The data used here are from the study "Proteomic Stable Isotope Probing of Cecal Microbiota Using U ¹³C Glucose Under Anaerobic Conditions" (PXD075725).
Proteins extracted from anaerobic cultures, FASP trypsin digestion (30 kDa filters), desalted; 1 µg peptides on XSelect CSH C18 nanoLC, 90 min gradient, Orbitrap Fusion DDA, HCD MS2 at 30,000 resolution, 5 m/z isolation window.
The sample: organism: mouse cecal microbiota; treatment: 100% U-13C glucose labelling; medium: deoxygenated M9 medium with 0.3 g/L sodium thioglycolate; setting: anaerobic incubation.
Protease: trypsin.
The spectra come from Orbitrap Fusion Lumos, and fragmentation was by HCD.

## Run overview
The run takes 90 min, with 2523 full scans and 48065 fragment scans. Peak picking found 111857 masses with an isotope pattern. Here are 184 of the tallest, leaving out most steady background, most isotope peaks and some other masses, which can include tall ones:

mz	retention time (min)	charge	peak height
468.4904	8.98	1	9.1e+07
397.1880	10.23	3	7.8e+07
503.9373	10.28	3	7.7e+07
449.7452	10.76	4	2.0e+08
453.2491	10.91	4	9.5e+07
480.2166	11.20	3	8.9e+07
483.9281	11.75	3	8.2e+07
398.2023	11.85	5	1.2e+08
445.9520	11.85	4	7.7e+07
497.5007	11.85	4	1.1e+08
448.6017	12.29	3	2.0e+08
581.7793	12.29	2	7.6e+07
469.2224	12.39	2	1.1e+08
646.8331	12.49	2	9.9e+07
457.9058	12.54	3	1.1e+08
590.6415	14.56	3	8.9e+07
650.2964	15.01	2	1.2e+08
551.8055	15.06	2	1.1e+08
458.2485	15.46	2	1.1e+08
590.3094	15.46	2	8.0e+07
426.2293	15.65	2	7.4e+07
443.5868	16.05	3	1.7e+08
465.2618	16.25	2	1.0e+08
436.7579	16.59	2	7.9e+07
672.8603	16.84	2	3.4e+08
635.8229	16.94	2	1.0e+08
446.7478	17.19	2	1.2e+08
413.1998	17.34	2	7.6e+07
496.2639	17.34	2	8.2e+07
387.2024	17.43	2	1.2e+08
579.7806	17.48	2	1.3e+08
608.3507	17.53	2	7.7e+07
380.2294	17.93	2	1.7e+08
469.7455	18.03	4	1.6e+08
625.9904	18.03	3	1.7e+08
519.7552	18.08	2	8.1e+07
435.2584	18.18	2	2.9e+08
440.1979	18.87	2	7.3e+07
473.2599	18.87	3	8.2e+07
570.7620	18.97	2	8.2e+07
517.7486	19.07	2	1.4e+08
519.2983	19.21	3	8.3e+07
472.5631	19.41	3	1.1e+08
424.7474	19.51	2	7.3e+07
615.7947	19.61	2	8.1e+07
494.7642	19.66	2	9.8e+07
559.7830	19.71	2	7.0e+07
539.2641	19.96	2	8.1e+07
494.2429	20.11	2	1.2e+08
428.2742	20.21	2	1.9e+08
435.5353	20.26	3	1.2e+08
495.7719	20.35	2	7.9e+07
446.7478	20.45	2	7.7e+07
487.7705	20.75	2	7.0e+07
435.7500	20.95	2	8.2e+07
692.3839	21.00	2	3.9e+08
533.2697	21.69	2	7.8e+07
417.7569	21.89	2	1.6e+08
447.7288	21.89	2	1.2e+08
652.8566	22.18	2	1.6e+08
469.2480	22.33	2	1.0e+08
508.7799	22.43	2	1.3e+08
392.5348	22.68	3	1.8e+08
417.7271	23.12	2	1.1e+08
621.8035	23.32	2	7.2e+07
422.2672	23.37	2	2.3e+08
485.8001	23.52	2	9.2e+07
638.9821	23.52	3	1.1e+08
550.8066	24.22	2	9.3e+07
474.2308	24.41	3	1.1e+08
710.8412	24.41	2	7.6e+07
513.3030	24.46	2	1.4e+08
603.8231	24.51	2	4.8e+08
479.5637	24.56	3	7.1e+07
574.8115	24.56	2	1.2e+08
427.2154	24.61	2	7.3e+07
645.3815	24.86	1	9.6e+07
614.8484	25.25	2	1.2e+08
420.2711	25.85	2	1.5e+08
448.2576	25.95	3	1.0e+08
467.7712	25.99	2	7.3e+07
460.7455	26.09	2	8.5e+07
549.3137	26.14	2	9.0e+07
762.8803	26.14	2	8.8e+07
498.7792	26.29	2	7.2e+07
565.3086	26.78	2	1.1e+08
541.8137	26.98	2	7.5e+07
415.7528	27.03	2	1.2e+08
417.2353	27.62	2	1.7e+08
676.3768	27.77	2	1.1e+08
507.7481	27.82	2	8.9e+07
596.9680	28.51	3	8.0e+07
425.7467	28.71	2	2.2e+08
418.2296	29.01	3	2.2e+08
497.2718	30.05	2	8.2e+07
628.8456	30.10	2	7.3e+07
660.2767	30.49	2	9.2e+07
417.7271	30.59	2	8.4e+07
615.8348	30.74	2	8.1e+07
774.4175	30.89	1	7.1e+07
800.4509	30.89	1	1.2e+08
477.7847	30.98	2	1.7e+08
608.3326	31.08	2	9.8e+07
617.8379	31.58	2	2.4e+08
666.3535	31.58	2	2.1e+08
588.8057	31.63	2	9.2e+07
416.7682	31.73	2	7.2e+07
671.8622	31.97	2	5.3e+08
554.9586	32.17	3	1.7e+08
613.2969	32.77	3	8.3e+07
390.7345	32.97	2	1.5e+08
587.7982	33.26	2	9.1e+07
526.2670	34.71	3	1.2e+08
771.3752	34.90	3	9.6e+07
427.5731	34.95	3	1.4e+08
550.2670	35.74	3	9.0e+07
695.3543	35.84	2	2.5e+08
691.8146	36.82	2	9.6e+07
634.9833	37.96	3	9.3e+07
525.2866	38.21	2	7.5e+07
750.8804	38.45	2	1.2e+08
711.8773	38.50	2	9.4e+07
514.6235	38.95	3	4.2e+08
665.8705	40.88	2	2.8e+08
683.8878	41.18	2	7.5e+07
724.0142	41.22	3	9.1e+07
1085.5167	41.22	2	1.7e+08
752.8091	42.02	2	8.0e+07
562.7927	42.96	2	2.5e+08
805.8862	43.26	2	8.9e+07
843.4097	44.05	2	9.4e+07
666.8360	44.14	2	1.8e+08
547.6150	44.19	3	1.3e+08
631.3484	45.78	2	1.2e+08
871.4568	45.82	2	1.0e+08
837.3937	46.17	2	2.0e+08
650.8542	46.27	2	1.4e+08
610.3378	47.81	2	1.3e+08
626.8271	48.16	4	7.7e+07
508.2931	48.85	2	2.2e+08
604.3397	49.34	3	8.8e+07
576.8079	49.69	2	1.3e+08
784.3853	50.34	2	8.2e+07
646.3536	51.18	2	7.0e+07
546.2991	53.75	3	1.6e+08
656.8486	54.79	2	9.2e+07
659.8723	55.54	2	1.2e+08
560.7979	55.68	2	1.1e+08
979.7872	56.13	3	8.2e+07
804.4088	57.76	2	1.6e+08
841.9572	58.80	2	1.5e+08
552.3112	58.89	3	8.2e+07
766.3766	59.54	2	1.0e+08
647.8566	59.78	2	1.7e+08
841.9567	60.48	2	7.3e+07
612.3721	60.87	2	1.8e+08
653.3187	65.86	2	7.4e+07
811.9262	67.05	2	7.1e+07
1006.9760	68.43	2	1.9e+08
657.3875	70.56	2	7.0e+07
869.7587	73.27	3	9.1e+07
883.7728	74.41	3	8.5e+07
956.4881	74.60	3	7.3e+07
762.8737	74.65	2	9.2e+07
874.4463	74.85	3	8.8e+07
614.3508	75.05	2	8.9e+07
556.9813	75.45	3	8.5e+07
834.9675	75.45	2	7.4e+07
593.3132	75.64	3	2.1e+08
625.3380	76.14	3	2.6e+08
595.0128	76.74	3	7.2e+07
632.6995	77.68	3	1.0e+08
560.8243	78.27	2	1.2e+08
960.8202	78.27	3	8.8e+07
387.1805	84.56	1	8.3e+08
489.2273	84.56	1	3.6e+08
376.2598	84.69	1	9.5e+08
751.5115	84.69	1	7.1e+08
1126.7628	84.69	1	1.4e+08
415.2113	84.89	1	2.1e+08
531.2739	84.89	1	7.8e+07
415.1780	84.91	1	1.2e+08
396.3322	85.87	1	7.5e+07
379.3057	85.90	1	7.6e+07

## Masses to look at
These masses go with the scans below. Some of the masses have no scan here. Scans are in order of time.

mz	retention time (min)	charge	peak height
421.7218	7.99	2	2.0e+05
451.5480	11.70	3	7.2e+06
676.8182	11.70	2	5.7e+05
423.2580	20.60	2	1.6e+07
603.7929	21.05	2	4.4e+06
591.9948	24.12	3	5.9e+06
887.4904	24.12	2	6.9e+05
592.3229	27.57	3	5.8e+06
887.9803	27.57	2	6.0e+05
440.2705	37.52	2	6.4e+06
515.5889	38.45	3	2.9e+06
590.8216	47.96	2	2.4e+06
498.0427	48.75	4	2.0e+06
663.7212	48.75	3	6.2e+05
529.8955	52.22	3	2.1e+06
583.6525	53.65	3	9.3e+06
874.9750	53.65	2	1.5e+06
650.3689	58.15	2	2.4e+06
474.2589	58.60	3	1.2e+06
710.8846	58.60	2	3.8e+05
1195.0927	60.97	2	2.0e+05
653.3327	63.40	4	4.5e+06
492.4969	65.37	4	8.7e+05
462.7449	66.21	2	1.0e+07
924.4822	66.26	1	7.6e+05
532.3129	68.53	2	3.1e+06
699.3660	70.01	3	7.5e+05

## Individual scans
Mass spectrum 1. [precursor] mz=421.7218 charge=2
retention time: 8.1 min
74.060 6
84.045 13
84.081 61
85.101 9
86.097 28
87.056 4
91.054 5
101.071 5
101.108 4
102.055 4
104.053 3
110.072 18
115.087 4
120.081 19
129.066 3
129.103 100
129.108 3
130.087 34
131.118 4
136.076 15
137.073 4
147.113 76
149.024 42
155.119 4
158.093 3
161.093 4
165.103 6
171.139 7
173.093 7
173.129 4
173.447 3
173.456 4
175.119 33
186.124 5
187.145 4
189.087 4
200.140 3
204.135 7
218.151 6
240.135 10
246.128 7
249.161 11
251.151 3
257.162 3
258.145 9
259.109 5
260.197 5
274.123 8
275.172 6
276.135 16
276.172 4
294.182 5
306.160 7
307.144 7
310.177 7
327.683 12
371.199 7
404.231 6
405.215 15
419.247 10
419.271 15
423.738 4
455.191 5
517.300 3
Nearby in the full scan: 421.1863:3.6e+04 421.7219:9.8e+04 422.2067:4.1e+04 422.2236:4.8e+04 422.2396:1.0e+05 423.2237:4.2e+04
Peptide: TSHEIQK
How sure: confident
Peak assignments: 74.060 = a1+ | 84.045 = imm E-H2O | 84.081 = imm K-NH3 | 86.097 = imm L/I | 101.071 = imm Q | 101.108 = imm K | 102.055 = imm E | 110.072 = imm H | 129.103 = y1-H2O+ | 130.087 = y1-NH3+ | 147.113 = y1+ | 161.093 = a2+ | 189.087 = b2+ | 257.162 = y2-H2O+ | 258.145 = y2-NH3+ | 275.172 = y2+ | 327.683 = y5++ | 371.199 = y6++ | 455.191 = b4+ | 517.300 = y4+

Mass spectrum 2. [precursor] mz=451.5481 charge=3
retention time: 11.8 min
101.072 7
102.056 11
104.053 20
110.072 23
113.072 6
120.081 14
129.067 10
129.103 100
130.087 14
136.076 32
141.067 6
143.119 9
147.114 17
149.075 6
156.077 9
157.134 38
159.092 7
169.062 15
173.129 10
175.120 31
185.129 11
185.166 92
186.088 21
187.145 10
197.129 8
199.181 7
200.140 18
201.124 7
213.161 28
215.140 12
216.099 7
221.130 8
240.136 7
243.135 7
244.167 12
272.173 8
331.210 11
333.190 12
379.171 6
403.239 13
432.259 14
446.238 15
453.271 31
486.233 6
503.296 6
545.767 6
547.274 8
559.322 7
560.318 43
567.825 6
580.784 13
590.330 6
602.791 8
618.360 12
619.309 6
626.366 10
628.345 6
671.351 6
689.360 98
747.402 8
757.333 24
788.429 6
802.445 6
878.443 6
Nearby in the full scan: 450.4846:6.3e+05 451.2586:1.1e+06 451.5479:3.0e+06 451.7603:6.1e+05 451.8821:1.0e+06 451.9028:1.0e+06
Peptide: MQTNMESEVKR
How sure: fairly confident
Peak assignments: 101.072 = imm Q | 102.056 = imm E | 104.053 = imm M | 175.120 = y1+ | 547.274 = y9++ | 602.791 = y10-NH3++ | 618.360 = y5+ | 747.402 = y6+ | 878.443 = y7+

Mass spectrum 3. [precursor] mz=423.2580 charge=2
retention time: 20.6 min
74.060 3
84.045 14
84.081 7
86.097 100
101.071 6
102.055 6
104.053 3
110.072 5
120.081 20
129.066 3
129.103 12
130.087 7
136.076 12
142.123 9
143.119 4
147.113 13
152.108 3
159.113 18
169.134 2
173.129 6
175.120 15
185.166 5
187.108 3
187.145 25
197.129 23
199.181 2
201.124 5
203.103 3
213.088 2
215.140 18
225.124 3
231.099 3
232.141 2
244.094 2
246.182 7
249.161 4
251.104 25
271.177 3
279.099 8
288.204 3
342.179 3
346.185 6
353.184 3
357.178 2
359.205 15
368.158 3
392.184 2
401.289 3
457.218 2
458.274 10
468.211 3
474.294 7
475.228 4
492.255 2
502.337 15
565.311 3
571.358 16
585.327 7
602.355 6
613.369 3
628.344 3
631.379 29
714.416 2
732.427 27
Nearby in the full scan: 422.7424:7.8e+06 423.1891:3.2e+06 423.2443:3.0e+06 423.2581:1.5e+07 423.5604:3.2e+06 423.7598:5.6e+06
Peptide: ITETILR
How sure: fairly confident
Peak assignments: 74.060 = imm T | 84.045 = imm E-H2O | 86.097 = imm L/I | 102.055 = imm E | 175.120 = y1+ | 187.145 = a2+ | 197.129 = b2-H2O+ | 203.103 = int TE-CO | 213.088 = int TE-H2O | 215.140 = b2+ | 231.099 = int TE | 271.177 = y2-NH3+ | 288.204 = y2+ | 401.289 = y3+ | 502.337 = y4+ | 613.369 = y5-H2O+ | 631.379 = y5+ | 714.416 = y6-H2O+ | 732.427 = y6+

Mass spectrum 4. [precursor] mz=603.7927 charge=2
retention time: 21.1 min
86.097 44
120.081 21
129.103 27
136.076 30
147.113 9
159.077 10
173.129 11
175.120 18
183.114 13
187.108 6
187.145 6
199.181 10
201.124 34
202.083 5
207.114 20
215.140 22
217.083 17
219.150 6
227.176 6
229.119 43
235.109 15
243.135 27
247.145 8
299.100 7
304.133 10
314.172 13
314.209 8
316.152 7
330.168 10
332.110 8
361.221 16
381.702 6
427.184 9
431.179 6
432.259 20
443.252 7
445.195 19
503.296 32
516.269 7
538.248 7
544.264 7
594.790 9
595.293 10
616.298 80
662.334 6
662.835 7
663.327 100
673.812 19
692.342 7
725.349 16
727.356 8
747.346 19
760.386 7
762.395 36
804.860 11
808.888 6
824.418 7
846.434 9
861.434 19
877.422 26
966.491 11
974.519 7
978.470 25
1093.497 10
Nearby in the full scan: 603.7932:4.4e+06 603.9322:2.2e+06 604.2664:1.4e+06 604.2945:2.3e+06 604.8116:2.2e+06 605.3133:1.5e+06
Peptide: LDTDVC[+57.0215]AASVR
How sure: confident
Peak assignments: 86.097 = imm L/I | 159.077 = int AS | 175.120 = y1+ | 187.108 = int SV | 201.124 = a2+ | 217.083 = int DT | 229.119 = b2+ | 316.152 = int TDV | 330.168 = b3+ | 332.110 = int DTD | 361.221 = y3+ | 381.702 = y7++ | 427.184 = b4-H2O+ | 431.179 = int DTDV | 432.259 = y4+ | 445.195 = b4+ | 503.296 = y5+ | 516.269 = a5+ | 538.248 = y10-H2O++ | 544.264 = b5+ | 594.790 = precursor-H2O++ | 595.293 = precursor-H2O++ M+1 | 663.327 = y6+ | 762.395 = y7+ | 877.422 = y8+ | 978.470 = y9+ | 1093.497 = y10+

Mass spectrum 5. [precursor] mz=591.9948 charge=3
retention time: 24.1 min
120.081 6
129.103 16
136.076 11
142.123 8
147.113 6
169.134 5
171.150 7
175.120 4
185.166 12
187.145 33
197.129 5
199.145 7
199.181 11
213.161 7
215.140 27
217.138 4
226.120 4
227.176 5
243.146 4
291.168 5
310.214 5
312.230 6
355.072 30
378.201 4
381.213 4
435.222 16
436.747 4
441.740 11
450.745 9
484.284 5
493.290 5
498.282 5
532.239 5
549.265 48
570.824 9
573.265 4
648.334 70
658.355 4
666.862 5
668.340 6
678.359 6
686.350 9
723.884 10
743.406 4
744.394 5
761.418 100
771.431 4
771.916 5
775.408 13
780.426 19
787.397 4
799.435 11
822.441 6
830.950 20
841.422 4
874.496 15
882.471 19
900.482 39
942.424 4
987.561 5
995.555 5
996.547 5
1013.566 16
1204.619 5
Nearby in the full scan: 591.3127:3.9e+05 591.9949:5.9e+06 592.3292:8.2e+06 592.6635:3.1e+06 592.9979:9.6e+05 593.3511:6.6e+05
Peptide: ITINKDNTIIVNGSGSK
How sure: confident
Peak assignments: 129.103 = y1-H2O+ | 147.113 = y1+ | 185.166 = int IV-CO | 187.145 = a2+ | 197.129 = b2-H2O+ | 199.181 = int II-CO | 213.161 = int IV | 215.140 = b2+ | 227.176 = int II | 243.146 = int NK | 291.168 = y3+ | 310.214 = b3-H2O+ | 378.201 = y4+ | 381.213 = y8++ | 435.222 = y5+ | 441.740 = b8-H2O++ | 450.745 = b8++ | 498.282 = b9-H2O++ | 532.239 = y6-NH3+ | 549.265 = y6+ | 648.334 = y7+ | 658.355 = y13-NH3++ | 666.862 = y13++ | 723.884 = y14++ | 743.406 = y8-H2O+ | 744.394 = y8-NH3+ | 761.418 = y8+ | 771.916 = y15-NH3++ | 780.426 = y15++ | 799.435 = b7+ | 822.441 = y16-NH3++ | 830.950 = y16++ | 874.496 = y9+ | 882.471 = b8-H2O+ | 900.482 = b8+ | 995.555 = b9-H2O+ | 996.547 = b9-NH3+ | 1013.566 = b9+ | 1204.619 = y12+

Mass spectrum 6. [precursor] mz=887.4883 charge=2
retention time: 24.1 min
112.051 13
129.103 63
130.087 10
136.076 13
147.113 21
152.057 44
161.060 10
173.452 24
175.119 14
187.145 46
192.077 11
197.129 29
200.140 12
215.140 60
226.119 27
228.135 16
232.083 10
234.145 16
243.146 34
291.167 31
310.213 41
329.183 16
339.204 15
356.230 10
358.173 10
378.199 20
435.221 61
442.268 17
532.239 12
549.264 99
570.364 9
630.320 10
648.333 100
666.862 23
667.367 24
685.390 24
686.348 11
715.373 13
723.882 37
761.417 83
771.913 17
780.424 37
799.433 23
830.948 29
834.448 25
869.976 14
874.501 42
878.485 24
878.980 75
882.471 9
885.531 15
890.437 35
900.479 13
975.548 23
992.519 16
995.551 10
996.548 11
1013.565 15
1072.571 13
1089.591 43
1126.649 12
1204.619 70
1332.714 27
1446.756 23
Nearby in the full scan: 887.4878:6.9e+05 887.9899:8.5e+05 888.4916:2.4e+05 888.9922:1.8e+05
Same neutral mass as scan 5, at another charge and at about the same time. Shared peaks include that scan's y7+, y8+, y9+, y12+, y13++, y14++, y15++ and y16++.
Peptide: ITINKDNTIIVNGSGSK
How sure: confident
Peak assignments: 129.103 = y1-H2O+ | 130.087 = y1-NH3+ | 147.113 = y1+ | 187.145 = a2+ | 197.129 = b2-H2O+ | 200.140 = int IN-CO | 215.140 = b2+ | 228.135 = int IN | 234.145 = y2+ | 243.146 = int NK | 291.167 = y3+ | 310.213 = b3-H2O+ | 329.183 = int TIN | 356.230 = int INK | 358.173 = int NKD | 378.199 = y4+ | 435.221 = y5+ | 442.268 = b4+ | 532.239 = y6-NH3+ | 549.264 = y6+ | 570.364 = b5+ | 630.320 = y7-H2O+ | 648.333 = y7+ | 666.862 = y13++ | 667.367 = y13++ M+1 | 685.390 = b6+ | 715.373 = y14-NH3++ | 723.882 = y14++ | 761.417 = y8+ | 771.913 = y15-NH3++ | 780.424 = y15++ | 799.433 = b7+ | 830.948 = y16++ | 874.501 = y9+ | 878.485 = precursor-H2O++ | 878.980 = precursor-NH3++ | 882.471 = b8-H2O+ | 900.479 = b8+ | 975.548 = y10+ | 995.551 = b9-H2O+ | 996.548 = b9-NH3+ | 1013.565 = b9+ | 1072.571 = y11-NH3+ | 1089.591 = y11+ | 1126.649 = b10+ | 1204.619 = y12+ | 1332.714 = y13+ | 1446.756 = y14+

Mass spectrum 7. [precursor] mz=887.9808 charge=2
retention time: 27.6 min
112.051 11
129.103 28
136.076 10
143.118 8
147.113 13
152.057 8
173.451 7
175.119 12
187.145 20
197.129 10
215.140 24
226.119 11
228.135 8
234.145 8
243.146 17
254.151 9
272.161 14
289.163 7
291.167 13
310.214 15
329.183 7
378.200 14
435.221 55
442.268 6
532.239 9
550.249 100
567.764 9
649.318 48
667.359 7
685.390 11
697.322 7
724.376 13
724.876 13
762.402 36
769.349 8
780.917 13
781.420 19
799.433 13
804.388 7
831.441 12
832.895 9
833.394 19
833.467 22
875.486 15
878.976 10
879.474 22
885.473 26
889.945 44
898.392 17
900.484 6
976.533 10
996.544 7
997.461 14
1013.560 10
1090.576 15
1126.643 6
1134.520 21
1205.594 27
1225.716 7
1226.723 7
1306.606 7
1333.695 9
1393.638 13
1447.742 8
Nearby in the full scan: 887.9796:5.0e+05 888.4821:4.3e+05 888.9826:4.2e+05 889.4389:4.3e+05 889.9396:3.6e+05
Against scan 5, this peptide measures about 0.98 Da heavier. Shared peaks include that scan's b2+, b7+, b8+, b9+, y1+, y3+, y4+ and y5+. Moved by the same mass: that scan's y6+ to 550.249, y7+ to 649.318, y8+ to 762.402, y9+ to 875.486, y12+ to 1205.594.
Peptide: ITINKDNTIIVN[+0.9840]GSGSK
How sure: confident
Peak assignments: 129.103 = y1-H2O+ | 147.113 = y1+ | 187.145 = a2+ | 197.129 = b2-H2O+ | 215.140 = b2+ | 228.135 = int IN | 234.145 = y2+ | 243.146 = int NK | 291.167 = y3+ | 310.214 = b3-H2O+ | 329.183 = int TIN | 378.200 = y4+ | 435.221 = y5+ | 442.268 = b4+ | 532.239 = y6-H2O+ | 550.249 = y6+ | 649.318 = y7+ | 667.359 = y13++ | 685.390 = b6+ | 724.376 = y14++ | 724.876 = y14++ M+1 | 762.402 = y8+ | 780.917 = y15++ | 781.420 = b7-H2O+ | 799.433 = b7+ | 831.441 = y16++ | 875.486 = y9+ | 878.976 = precursor-H2O++ | 879.474 = precursor-NH3++ | 900.484 = b8+ | 976.533 = y10+ | 996.544 = b9-NH3+ | 1013.560 = b9+ | 1090.576 = y11+ | 1126.643 = b10+ | 1205.594 = y12+ | 1225.716 = b11+ | 1226.723 = b11+ M+1 | 1333.695 = y13+ | 1447.742 = y14+

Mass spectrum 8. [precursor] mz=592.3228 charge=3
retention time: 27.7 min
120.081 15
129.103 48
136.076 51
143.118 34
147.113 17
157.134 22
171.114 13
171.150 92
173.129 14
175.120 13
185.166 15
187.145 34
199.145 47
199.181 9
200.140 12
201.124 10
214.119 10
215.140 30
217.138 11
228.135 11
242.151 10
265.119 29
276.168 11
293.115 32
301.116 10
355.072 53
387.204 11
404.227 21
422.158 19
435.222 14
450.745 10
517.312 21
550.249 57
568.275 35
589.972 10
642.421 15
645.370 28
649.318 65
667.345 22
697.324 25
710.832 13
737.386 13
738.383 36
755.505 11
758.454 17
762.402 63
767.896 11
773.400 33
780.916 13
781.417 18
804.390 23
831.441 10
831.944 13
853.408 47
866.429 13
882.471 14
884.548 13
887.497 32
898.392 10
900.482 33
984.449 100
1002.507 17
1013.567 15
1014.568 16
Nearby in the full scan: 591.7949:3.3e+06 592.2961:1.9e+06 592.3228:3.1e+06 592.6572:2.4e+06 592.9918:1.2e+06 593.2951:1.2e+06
Same neutral mass as scan 7, at another charge and at about the same time. The peaks in common include scan 7's b9+, y1+, y5+, y6+, y7+, y8+, y15++ and y16++.
Peptide: ITINKDNTIIVN[+0.9840]GSGSK
How sure: confident
Peak assignments: 129.103 = y1-H2O+ | 147.113 = y1+ | 187.145 = a2+ | 215.140 = b2+ | 435.222 = y5+ | 450.745 = b8++ | 550.249 = y6+ | 649.318 = y7+ | 762.402 = y8+ | 780.916 = y15++ | 781.417 = b7-H2O+ | 831.441 = y16++ | 831.944 = y16++ M+1 | 882.471 = b8-H2O+ | 900.482 = b8+ | 1013.567 = b9+ | 1014.568 = b9+ M+1

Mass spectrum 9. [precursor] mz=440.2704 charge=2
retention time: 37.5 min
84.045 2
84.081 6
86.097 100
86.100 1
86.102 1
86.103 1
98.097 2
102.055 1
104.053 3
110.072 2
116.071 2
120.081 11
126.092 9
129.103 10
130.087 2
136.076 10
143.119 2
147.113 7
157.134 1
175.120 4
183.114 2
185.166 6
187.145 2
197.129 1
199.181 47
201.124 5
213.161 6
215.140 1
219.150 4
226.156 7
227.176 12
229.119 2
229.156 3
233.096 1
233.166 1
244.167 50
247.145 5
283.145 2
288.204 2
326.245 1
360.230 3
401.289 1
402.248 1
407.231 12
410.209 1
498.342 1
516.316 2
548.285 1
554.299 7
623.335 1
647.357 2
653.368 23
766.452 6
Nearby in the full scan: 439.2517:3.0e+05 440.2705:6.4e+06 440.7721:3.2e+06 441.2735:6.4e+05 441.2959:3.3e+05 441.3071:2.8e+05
Peptide: IIVFYPK
How sure: confident
Peak assignments: 84.081 = imm K-NH3 | 86.097 = imm L/I | 120.081 = imm F | 129.103 = y1-H2O+ | 130.087 = y1-NH3+ | 136.076 = imm Y | 147.113 = y1+ | 185.166 = int IV-CO | 199.181 = a2+ | 213.161 = int IV | 219.150 = int VF-CO | 226.156 = y2-H2O+ | 227.176 = b2+ | 244.167 = y2+ | 247.145 = int VF | 326.245 = b3+ | 360.230 = int IVF | 407.231 = y3+ | 410.209 = int VFY | 554.299 = y4+ | 653.368 = y5+ | 766.452 = y6+

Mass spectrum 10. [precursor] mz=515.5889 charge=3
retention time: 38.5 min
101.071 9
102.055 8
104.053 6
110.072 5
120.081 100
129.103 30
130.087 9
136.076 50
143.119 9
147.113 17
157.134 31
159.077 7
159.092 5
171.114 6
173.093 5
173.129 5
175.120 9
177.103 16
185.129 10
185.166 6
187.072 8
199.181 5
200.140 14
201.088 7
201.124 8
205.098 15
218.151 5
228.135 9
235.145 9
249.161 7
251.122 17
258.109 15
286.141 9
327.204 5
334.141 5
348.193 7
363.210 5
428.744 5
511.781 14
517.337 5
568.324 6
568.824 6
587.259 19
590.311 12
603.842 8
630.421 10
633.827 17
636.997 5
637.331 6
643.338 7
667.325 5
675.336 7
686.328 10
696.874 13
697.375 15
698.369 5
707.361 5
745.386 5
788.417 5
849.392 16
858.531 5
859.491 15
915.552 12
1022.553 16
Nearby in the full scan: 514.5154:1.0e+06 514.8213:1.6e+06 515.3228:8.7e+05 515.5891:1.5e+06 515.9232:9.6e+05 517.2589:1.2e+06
Peptide: MFSPLSHAEQLER
How sure: fairly confident
Peak assignments: 101.071 = imm Q | 102.055 = imm E | 104.053 = imm M | 110.072 = imm H | 120.081 = imm F | 175.120 = y1+ | 251.122 = a2+ | 590.311 = y10++ | 633.827 = y11++ | 707.361 = y12++ | 745.386 = y6+

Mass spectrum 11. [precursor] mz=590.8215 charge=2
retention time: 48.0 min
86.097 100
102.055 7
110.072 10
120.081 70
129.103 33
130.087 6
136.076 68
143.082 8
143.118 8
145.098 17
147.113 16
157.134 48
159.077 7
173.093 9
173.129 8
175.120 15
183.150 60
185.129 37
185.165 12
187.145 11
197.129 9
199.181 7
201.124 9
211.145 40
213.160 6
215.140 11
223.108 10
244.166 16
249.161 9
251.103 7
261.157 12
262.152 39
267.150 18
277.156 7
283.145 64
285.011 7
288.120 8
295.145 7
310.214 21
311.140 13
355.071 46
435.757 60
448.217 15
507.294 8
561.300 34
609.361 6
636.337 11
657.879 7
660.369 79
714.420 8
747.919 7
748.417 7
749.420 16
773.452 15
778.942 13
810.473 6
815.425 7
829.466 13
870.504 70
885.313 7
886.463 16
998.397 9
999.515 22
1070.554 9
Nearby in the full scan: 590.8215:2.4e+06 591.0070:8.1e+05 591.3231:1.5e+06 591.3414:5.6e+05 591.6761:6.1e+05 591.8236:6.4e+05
Peptide: FYPIVIADSR
How sure: confident
Peak assignments: 86.097 = imm L/I | 120.081 = imm F | 136.076 = imm Y | 157.134 = int IA-CO | 175.120 = y1+ | 183.150 = int PI-CO | 185.129 = int IA | 185.165 = int IV-CO | 211.145 = int PI | 213.160 = int IV | 262.152 = y2+ | 283.145 = a2+ | 310.214 = int PIV | 311.140 = b2+ | 435.757 = y8++ | 448.217 = y4+ | 561.300 = y5+ | 609.361 = int PIVIAD | 660.369 = y6+ | 773.452 = y7+ | 870.504 = y8+

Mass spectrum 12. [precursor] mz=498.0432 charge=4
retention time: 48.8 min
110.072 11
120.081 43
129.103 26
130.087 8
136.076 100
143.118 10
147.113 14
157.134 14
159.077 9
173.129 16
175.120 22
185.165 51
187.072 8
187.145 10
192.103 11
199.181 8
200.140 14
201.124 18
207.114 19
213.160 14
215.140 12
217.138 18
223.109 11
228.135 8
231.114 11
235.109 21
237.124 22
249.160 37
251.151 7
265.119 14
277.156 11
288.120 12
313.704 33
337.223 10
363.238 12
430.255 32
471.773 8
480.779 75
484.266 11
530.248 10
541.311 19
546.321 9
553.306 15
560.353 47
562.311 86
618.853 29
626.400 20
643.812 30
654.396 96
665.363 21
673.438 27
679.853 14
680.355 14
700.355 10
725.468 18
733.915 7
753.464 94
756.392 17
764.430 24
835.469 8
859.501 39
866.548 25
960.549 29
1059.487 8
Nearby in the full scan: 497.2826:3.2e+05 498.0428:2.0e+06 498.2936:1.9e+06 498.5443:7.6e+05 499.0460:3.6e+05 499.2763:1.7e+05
Peptide: VIRDGIVIYTGELGSLKR
How sure: confident
Peak assignments: 136.076 = imm Y | 159.077 = int TG | 173.129 = int SL-CO | 175.120 = y1+ | 185.165 = a2+ | 187.072 = int GE | 200.140 = y3-NH3++ | 201.124 = int SL | 213.160 = b2+ | 237.124 = int YT-CO | 249.160 = int IY-CO | 265.119 = int YT | 277.156 = int IY | 288.120 = int TGE | 337.223 = y6++ | 430.255 = y8++ | 471.773 = y9-H2O++ | 480.779 = y9++ | 541.311 = b5+ | 553.306 = y10-H2O++ | 560.353 = y5+ | 562.311 = y10++ | 618.853 = y11++ | 626.400 = a6+ | 654.396 = b6+ | 673.438 = y6+ | 725.468 = a7+ | 753.464 = b7+ | 835.469 = b16-NH3++ | 859.501 = y8+ | 866.548 = b8+ | 960.549 = y9+

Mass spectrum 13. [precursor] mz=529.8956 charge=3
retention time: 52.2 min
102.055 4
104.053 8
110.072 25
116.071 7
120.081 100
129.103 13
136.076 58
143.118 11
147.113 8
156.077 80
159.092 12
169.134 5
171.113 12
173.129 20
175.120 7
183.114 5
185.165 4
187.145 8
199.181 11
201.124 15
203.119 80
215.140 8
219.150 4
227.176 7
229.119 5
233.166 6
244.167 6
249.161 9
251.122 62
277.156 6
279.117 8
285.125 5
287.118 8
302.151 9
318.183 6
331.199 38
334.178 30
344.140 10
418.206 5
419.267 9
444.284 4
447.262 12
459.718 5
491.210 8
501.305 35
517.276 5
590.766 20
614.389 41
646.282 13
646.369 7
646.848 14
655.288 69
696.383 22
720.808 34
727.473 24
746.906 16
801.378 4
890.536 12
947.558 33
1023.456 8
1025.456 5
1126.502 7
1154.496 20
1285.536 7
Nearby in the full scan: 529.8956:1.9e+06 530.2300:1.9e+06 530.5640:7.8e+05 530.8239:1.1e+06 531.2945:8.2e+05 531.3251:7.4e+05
Peptide: FMEFDREAAFGMH
How sure: confident
Peak assignments: 102.055 = imm E | 104.053 = imm M | 110.072 = imm H | 120.081 = imm F | 156.077 = y1+ | 251.122 = a2+ | 279.117 = b2+ | 287.118 = y2+ | 344.140 = y3+ | 459.718 = y8++ | 491.210 = y4+ | 590.766 = y10++ | 646.282 = y11-H2O++ | 655.288 = y11++ | 720.808 = y12++

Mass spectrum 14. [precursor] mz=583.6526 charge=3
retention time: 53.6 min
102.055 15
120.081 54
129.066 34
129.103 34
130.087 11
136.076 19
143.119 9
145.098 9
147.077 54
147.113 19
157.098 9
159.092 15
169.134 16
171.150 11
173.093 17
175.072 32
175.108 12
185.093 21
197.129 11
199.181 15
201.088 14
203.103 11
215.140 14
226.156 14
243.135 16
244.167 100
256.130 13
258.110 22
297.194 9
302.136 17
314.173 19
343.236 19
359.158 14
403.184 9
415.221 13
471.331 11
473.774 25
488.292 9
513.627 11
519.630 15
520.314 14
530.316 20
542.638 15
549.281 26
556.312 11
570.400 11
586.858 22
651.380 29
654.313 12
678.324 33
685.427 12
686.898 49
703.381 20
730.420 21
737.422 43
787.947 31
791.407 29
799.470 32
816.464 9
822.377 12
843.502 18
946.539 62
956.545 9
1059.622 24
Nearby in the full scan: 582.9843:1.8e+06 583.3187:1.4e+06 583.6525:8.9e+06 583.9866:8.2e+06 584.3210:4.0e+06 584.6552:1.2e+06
Peptide: SSTTAELIFNDVKVPK
How sure: confident
Peak assignments: 102.055 = imm E | 120.081 = imm F | 129.103 = y1-H2O+ | 130.087 = y1-NH3+ | 145.098 = int TA-CO | 147.077 = a2+ | 147.113 = y1+ | 169.134 = int VP-CO | 173.093 = int TA | 175.072 = b2+ | 175.108 = int TT-CO | 185.093 = int TT-H2O | 197.129 = int VP | 201.088 = int AE | 203.103 = int TT | 215.140 = int EL-CO | 226.156 = y2-H2O+ | 243.135 = int EL | 244.167 = y2+ | 258.110 = b3-H2O+ | 302.136 = int TAE | 314.173 = int AEL | 343.236 = y3+ | 359.158 = b4-H2O+ | 403.184 = int TTAE | 415.221 = int TAEL | 471.331 = y4+ | 473.774 = y8++ | 488.292 = int LIFN | 530.316 = y9++ | 570.400 = y5+ | 586.858 = y10++ | 651.380 = y11++ | 685.427 = y6+ | 686.898 = y12++ | 737.422 = y13++ | 787.947 = y14++ | 799.470 = y7+ | 946.539 = y8+ | 1059.622 = y9+

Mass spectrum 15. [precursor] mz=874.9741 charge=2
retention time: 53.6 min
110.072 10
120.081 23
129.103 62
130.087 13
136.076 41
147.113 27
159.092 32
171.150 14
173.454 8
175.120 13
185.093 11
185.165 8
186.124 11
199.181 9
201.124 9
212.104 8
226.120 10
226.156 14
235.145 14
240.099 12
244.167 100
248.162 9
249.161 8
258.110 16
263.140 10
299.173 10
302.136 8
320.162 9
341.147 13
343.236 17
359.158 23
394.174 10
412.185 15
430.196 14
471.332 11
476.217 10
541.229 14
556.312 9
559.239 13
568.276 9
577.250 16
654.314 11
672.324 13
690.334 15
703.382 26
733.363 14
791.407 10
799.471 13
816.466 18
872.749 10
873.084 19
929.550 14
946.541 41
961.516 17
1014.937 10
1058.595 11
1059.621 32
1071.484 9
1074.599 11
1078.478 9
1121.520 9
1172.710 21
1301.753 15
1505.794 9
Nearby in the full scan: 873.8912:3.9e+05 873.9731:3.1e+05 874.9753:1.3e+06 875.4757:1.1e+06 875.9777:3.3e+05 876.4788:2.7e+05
The same neutral mass as scan 14, at another charge and at about the same time. The peaks in common include that scan's y1+, y2+, y3+, y4+, y7+, y8+ and y9+.
Peptide: SSTTAELIFNDVKVPK
How sure: confident
Peak assignments: 120.081 = imm F | 129.103 = y1-H2O+ | 130.087 = y1-NH3+ | 147.113 = y1+ | 226.156 = y2-H2O+ | 244.167 = y2+ | 258.110 = b3-H2O+ | 302.136 = int TAE | 343.236 = y3+ | 359.158 = b4-H2O+ | 430.196 = b5-H2O+ | 471.332 = y4+ | 476.217 = int FNDV | 559.239 = b6-H2O+ | 577.250 = b6+ | 672.324 = b7-H2O+ | 690.334 = b7+ | 799.471 = y7+ | 946.541 = y8+ | 1059.621 = y9+ | 1172.710 = y10+ | 1301.753 = y11+ | 1505.794 = b14+

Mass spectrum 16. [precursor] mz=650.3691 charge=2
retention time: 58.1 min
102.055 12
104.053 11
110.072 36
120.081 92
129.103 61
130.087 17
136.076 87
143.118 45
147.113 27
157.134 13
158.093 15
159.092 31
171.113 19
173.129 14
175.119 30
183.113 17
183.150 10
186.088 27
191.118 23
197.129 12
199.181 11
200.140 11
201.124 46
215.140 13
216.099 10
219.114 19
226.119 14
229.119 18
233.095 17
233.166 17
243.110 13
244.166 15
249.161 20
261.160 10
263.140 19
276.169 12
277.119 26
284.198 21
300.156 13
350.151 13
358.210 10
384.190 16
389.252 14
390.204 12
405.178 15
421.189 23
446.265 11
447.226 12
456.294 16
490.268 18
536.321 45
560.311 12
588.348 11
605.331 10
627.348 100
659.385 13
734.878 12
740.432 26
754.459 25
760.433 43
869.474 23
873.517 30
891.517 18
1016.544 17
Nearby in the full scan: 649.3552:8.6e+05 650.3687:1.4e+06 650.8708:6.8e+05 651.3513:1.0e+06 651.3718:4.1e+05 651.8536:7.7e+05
Peptide: LGLFEIPATNPK
How sure: confident
Peak assignments: 102.055 = imm E | 120.081 = imm F | 129.103 = y1-H2O+ | 130.087 = y1-NH3+ | 143.118 = a2+ | 147.113 = y1+ | 171.113 = b2+ | 244.166 = y2+ | 284.198 = b3+ | 358.210 = y3+ | 384.190 = int PATN | 390.204 = int LFE | 447.226 = int GLFE | 560.311 = b5+ | 627.348 = y6+ | 740.432 = y7+ | 869.474 = y8+ | 1016.544 = y9+
Another precursor seems to contribute: NAGWITAASALAR, charge 2, m/z 651.35; its peaks: 175.119 = y1+ | 186.088 = b2+ | 243.110 = b3+ | 588.348 = y6+ | 659.385 = y7+ | 760.433 = y8+ | 873.517 = y9+

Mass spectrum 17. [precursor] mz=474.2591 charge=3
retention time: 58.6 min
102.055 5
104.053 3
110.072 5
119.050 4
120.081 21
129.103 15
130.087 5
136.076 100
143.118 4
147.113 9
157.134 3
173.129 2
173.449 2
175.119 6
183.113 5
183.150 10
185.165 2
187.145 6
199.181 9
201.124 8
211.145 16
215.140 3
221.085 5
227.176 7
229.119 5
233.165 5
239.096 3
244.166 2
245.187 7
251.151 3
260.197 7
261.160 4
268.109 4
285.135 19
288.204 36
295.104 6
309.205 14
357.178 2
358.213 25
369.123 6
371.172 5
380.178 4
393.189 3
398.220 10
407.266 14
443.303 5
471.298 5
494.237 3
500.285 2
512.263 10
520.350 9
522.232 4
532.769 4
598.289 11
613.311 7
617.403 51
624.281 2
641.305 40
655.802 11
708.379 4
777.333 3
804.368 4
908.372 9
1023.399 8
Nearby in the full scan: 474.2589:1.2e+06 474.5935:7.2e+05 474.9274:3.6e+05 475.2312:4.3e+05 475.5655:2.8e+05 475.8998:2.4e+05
Peptide: FHLNEYPLFIK
How sure: confident
Peak assignments: 102.055 = imm E | 110.072 = imm H | 120.081 = imm F | 129.103 = y1-H2O+ | 130.087 = y1-NH3+ | 136.076 = imm Y | 147.113 = y1+ | 183.150 = int PL-CO | 211.145 = int PL | 233.165 = int LF-CO | 251.151 = int HL | 260.197 = y2+ | 261.160 = int LF | 285.135 = b2+ | 309.205 = y5++ | 357.178 = int LNE | 358.213 = int PLF | 398.220 = b3+ | 407.266 = y3+ | 471.298 = int PLFI | 494.237 = int HLNE | 512.263 = b4+ | 520.350 = y4+ | 613.311 = a5+ | 617.403 = y5+ | 624.281 = b5-NH3+ | 641.305 = b5+ | 804.368 = b6+

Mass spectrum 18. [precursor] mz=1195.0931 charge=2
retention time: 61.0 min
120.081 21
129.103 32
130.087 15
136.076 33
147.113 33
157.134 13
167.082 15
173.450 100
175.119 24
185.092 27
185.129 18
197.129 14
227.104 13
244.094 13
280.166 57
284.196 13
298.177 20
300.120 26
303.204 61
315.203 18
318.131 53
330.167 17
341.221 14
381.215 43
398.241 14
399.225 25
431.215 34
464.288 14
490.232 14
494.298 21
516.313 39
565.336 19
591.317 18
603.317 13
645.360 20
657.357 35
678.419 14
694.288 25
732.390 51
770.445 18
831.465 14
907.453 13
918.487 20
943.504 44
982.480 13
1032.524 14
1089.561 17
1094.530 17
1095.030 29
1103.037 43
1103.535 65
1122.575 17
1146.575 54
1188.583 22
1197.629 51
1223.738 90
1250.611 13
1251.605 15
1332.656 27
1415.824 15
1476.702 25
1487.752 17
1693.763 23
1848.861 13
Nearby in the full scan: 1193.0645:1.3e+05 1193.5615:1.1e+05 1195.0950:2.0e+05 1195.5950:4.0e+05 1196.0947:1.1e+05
Peptide: LAPSLTLGC[+57.0215]GSWGGNSVSENVGVK
How sure: confident
Peak assignments: 129.103 = y1-H2O+ | 130.087 = y1-NH3+ | 147.113 = y1+ | 157.134 = a2+ | 185.129 = b2+ | 280.166 = int PSL-H2O | 298.177 = int PSL | 303.204 = y3+ | 399.225 = int PSLT | 464.288 = b5-H2O+ | 516.313 = y5+ | 565.336 = b6-H2O+ | 645.360 = y6+ | 678.419 = b7-H2O+ | 732.390 = y7+ | 831.465 = y8+ | 918.487 = y9+ | 1032.524 = y10+ | 1089.561 = y11+ | 1094.530 = y22-NH3++ | 1095.030 = y22-NH3++ M+1 | 1103.037 = y22++ | 1103.535 = y22++ M+1 | 1146.575 = y12+ | 1332.656 = y13+ | 1476.702 = y15+ | 1693.763 = y17+

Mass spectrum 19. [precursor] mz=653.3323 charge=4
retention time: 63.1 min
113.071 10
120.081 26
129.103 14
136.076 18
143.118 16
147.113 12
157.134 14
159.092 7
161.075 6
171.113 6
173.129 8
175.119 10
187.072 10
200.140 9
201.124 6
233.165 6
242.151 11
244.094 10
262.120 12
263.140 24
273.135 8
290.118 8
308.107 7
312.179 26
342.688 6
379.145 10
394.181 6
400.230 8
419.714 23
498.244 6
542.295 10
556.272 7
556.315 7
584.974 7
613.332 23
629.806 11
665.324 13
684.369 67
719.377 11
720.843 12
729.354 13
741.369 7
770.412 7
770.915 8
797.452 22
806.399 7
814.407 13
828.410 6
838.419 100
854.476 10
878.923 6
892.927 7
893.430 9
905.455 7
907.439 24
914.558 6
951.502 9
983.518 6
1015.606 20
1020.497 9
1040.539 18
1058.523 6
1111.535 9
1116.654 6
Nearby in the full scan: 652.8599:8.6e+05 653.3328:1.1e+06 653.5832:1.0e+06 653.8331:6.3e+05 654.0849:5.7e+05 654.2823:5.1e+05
Peptide: no reliable match

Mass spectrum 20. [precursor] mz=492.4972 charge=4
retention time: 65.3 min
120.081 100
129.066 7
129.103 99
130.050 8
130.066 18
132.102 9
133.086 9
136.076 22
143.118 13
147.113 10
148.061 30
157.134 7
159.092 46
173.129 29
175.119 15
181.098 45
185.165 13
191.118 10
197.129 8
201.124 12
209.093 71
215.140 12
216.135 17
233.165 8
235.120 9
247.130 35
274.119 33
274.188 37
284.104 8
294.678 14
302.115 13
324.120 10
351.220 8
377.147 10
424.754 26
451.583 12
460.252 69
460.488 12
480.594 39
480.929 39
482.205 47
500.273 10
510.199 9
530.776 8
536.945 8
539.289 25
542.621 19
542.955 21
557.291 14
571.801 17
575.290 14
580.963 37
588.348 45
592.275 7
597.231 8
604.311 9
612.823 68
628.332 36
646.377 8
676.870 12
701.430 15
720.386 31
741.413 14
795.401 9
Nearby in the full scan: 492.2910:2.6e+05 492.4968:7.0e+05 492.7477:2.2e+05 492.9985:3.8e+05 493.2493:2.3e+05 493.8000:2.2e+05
Peptide: EPDWSKFNDFLKGEVR
How sure: confident
Peak assignments: 120.081 = imm F | 159.092 = imm W | 175.119 = y1+ | 209.093 = b2-H2O+ | 216.135 = int SK | 274.119 = int WS | 274.188 = y2+ | 294.678 = y5++ | 302.115 = int DW | 324.120 = b3-H2O+ | 351.220 = y6++ | 377.147 = int FND | 424.754 = y7++ | 451.583 = y11+++ | 460.252 = y4+ | 480.594 = y12+++ | 480.929 = y12+++ M+1 | 510.199 = b4-H2O+ | 530.776 = y9-NH3++ | 539.289 = y9++ | 542.621 = y13+++ | 542.955 = y13+++ M+1 | 580.963 = y14+++ | 588.348 = y5+ | 597.231 = b5-H2O+ | 604.311 = y10-NH3++ | 612.823 = y10++ | 676.870 = y11++ | 701.430 = y6+ | 720.386 = y12++

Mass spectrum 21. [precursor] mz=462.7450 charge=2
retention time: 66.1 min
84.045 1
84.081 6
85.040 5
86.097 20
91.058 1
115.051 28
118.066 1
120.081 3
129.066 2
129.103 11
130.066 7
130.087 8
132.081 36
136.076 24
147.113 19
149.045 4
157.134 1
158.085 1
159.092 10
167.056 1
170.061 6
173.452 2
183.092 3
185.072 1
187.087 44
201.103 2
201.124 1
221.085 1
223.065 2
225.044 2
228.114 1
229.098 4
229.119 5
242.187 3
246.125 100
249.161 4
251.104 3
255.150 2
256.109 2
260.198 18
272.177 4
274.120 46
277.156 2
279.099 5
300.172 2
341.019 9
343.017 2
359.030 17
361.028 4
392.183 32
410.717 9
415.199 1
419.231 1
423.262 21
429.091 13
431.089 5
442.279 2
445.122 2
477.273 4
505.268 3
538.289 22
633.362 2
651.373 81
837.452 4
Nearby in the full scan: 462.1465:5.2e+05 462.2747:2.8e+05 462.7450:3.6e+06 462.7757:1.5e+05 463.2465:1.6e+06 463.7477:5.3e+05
Peptide: SWLDYLK
How sure: confident
Peak assignments: 84.081 = imm K-NH3 | 86.097 = imm L/I | 129.103 = y1-H2O+ | 130.087 = y1-NH3+ | 136.076 = imm Y | 147.113 = y1+ | 159.092 = imm W | 201.124 = int LD-CO | 229.119 = int LD | 242.187 = y2-H2O+ | 246.125 = a2+ | 249.161 = int YL-CO | 251.104 = int DY-CO | 256.109 = b2-H2O+ | 260.198 = y2+ | 272.177 = int WL-CO | 274.120 = b2+ | 277.156 = int YL | 279.099 = int DY | 300.172 = int WL | 392.183 = int LDY | 410.717 = y6-NH3++ | 415.199 = int WLD | 419.231 = y6++ | 423.262 = y3+ | 505.268 = int LDYL | 538.289 = y4+ | 633.362 = y5-H2O+ | 651.373 = y5+ | 837.452 = y6+

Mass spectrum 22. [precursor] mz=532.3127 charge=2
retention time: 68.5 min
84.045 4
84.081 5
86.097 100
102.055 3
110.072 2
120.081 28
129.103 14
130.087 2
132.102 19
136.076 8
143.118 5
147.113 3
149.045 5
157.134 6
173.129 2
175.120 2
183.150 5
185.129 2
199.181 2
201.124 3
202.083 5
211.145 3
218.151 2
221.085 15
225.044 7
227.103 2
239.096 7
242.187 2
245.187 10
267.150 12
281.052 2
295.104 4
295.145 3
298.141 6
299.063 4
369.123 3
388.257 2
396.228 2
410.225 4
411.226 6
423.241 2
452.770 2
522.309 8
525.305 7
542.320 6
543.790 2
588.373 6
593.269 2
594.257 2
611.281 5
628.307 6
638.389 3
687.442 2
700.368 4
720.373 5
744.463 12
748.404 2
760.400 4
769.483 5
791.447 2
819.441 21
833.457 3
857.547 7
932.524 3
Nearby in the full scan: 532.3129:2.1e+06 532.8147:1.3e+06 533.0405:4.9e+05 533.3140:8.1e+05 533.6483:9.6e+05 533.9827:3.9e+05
Peptide: not identified

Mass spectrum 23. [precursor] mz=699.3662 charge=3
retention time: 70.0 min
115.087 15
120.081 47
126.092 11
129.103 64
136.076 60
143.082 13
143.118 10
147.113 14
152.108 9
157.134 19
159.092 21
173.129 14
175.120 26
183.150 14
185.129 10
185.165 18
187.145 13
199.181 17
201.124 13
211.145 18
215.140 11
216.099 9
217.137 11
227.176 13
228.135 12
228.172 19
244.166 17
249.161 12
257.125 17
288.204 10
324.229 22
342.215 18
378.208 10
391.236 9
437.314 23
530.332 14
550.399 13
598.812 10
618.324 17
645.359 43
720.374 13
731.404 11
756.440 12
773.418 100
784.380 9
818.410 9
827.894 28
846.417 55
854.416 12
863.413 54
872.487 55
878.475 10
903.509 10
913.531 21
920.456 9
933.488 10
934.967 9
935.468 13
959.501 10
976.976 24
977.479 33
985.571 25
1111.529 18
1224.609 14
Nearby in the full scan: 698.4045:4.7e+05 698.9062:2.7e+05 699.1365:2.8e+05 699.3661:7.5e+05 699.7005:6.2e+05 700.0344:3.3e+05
Peptide: VKYPYNMSQLVQDELLR
How sure: confident
Peak assignments: 136.076 = imm Y | 175.120 = y1+ | 211.145 = b2-NH3+ | 228.172 = b2+ | 288.204 = y2+ | 378.208 = y6-H2O++ | 391.236 = b3+ | 530.332 = y4+ | 645.359 = y5+ | 773.418 = y6+ | 872.487 = y7+ | 934.967 = y15++ | 935.468 = y15++ M+1 | 985.571 = y8+ | 1111.529 = b9+ | 1224.609 = b10+
Another precursor seems to contribute: LPLLIPMSEVAGR, charge 2, m/z 698.40; its peaks: 324.229 = b3+ | 437.314 = b4+ | 550.399 = b5+ | 618.324 = y6+ | 846.417 = y8+ | 959.501 = y9+

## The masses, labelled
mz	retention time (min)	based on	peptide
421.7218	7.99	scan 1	TSHEIQK
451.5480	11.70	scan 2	MQTNMESEVKR
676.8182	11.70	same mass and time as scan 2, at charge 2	MQTNMESEVKR
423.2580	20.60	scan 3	ITETILR
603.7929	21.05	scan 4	LDTDVC[+57.0215]AASVR
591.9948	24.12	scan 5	ITINKDNTIIVNGSGSK
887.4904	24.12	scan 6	ITINKDNTIIVNGSGSK
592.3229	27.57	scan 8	ITINKDNTIIVN[+0.9840]GSGSK
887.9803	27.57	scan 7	ITINKDNTIIVN[+0.9840]GSGSK
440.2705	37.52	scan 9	IIVFYPK
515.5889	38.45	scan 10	MFSPLSHAEQLER
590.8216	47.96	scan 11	FYPIVIADSR
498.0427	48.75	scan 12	VIRDGIVIYTGELGSLKR
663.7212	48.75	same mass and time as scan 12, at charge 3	VIRDGIVIYTGELGSLKR
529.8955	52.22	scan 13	FMEFDREAAFGMH
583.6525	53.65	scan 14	SSTTAELIFNDVKVPK
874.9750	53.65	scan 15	SSTTAELIFNDVKVPK
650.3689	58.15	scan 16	LGLFEIPATNPK
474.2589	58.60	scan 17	FHLNEYPLFIK
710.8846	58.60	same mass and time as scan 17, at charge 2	FHLNEYPLFIK
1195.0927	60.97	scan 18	LAPSLTLGC[+57.0215]GSWGGNSVSENVGVK
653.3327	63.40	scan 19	unlabelled
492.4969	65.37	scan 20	EPDWSKFNDFLKGEVR
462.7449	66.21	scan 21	SWLDYLK
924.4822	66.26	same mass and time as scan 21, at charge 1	SWLDYLK
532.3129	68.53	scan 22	unlabelled
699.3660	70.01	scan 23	VKYPYNMSQLVQDELLR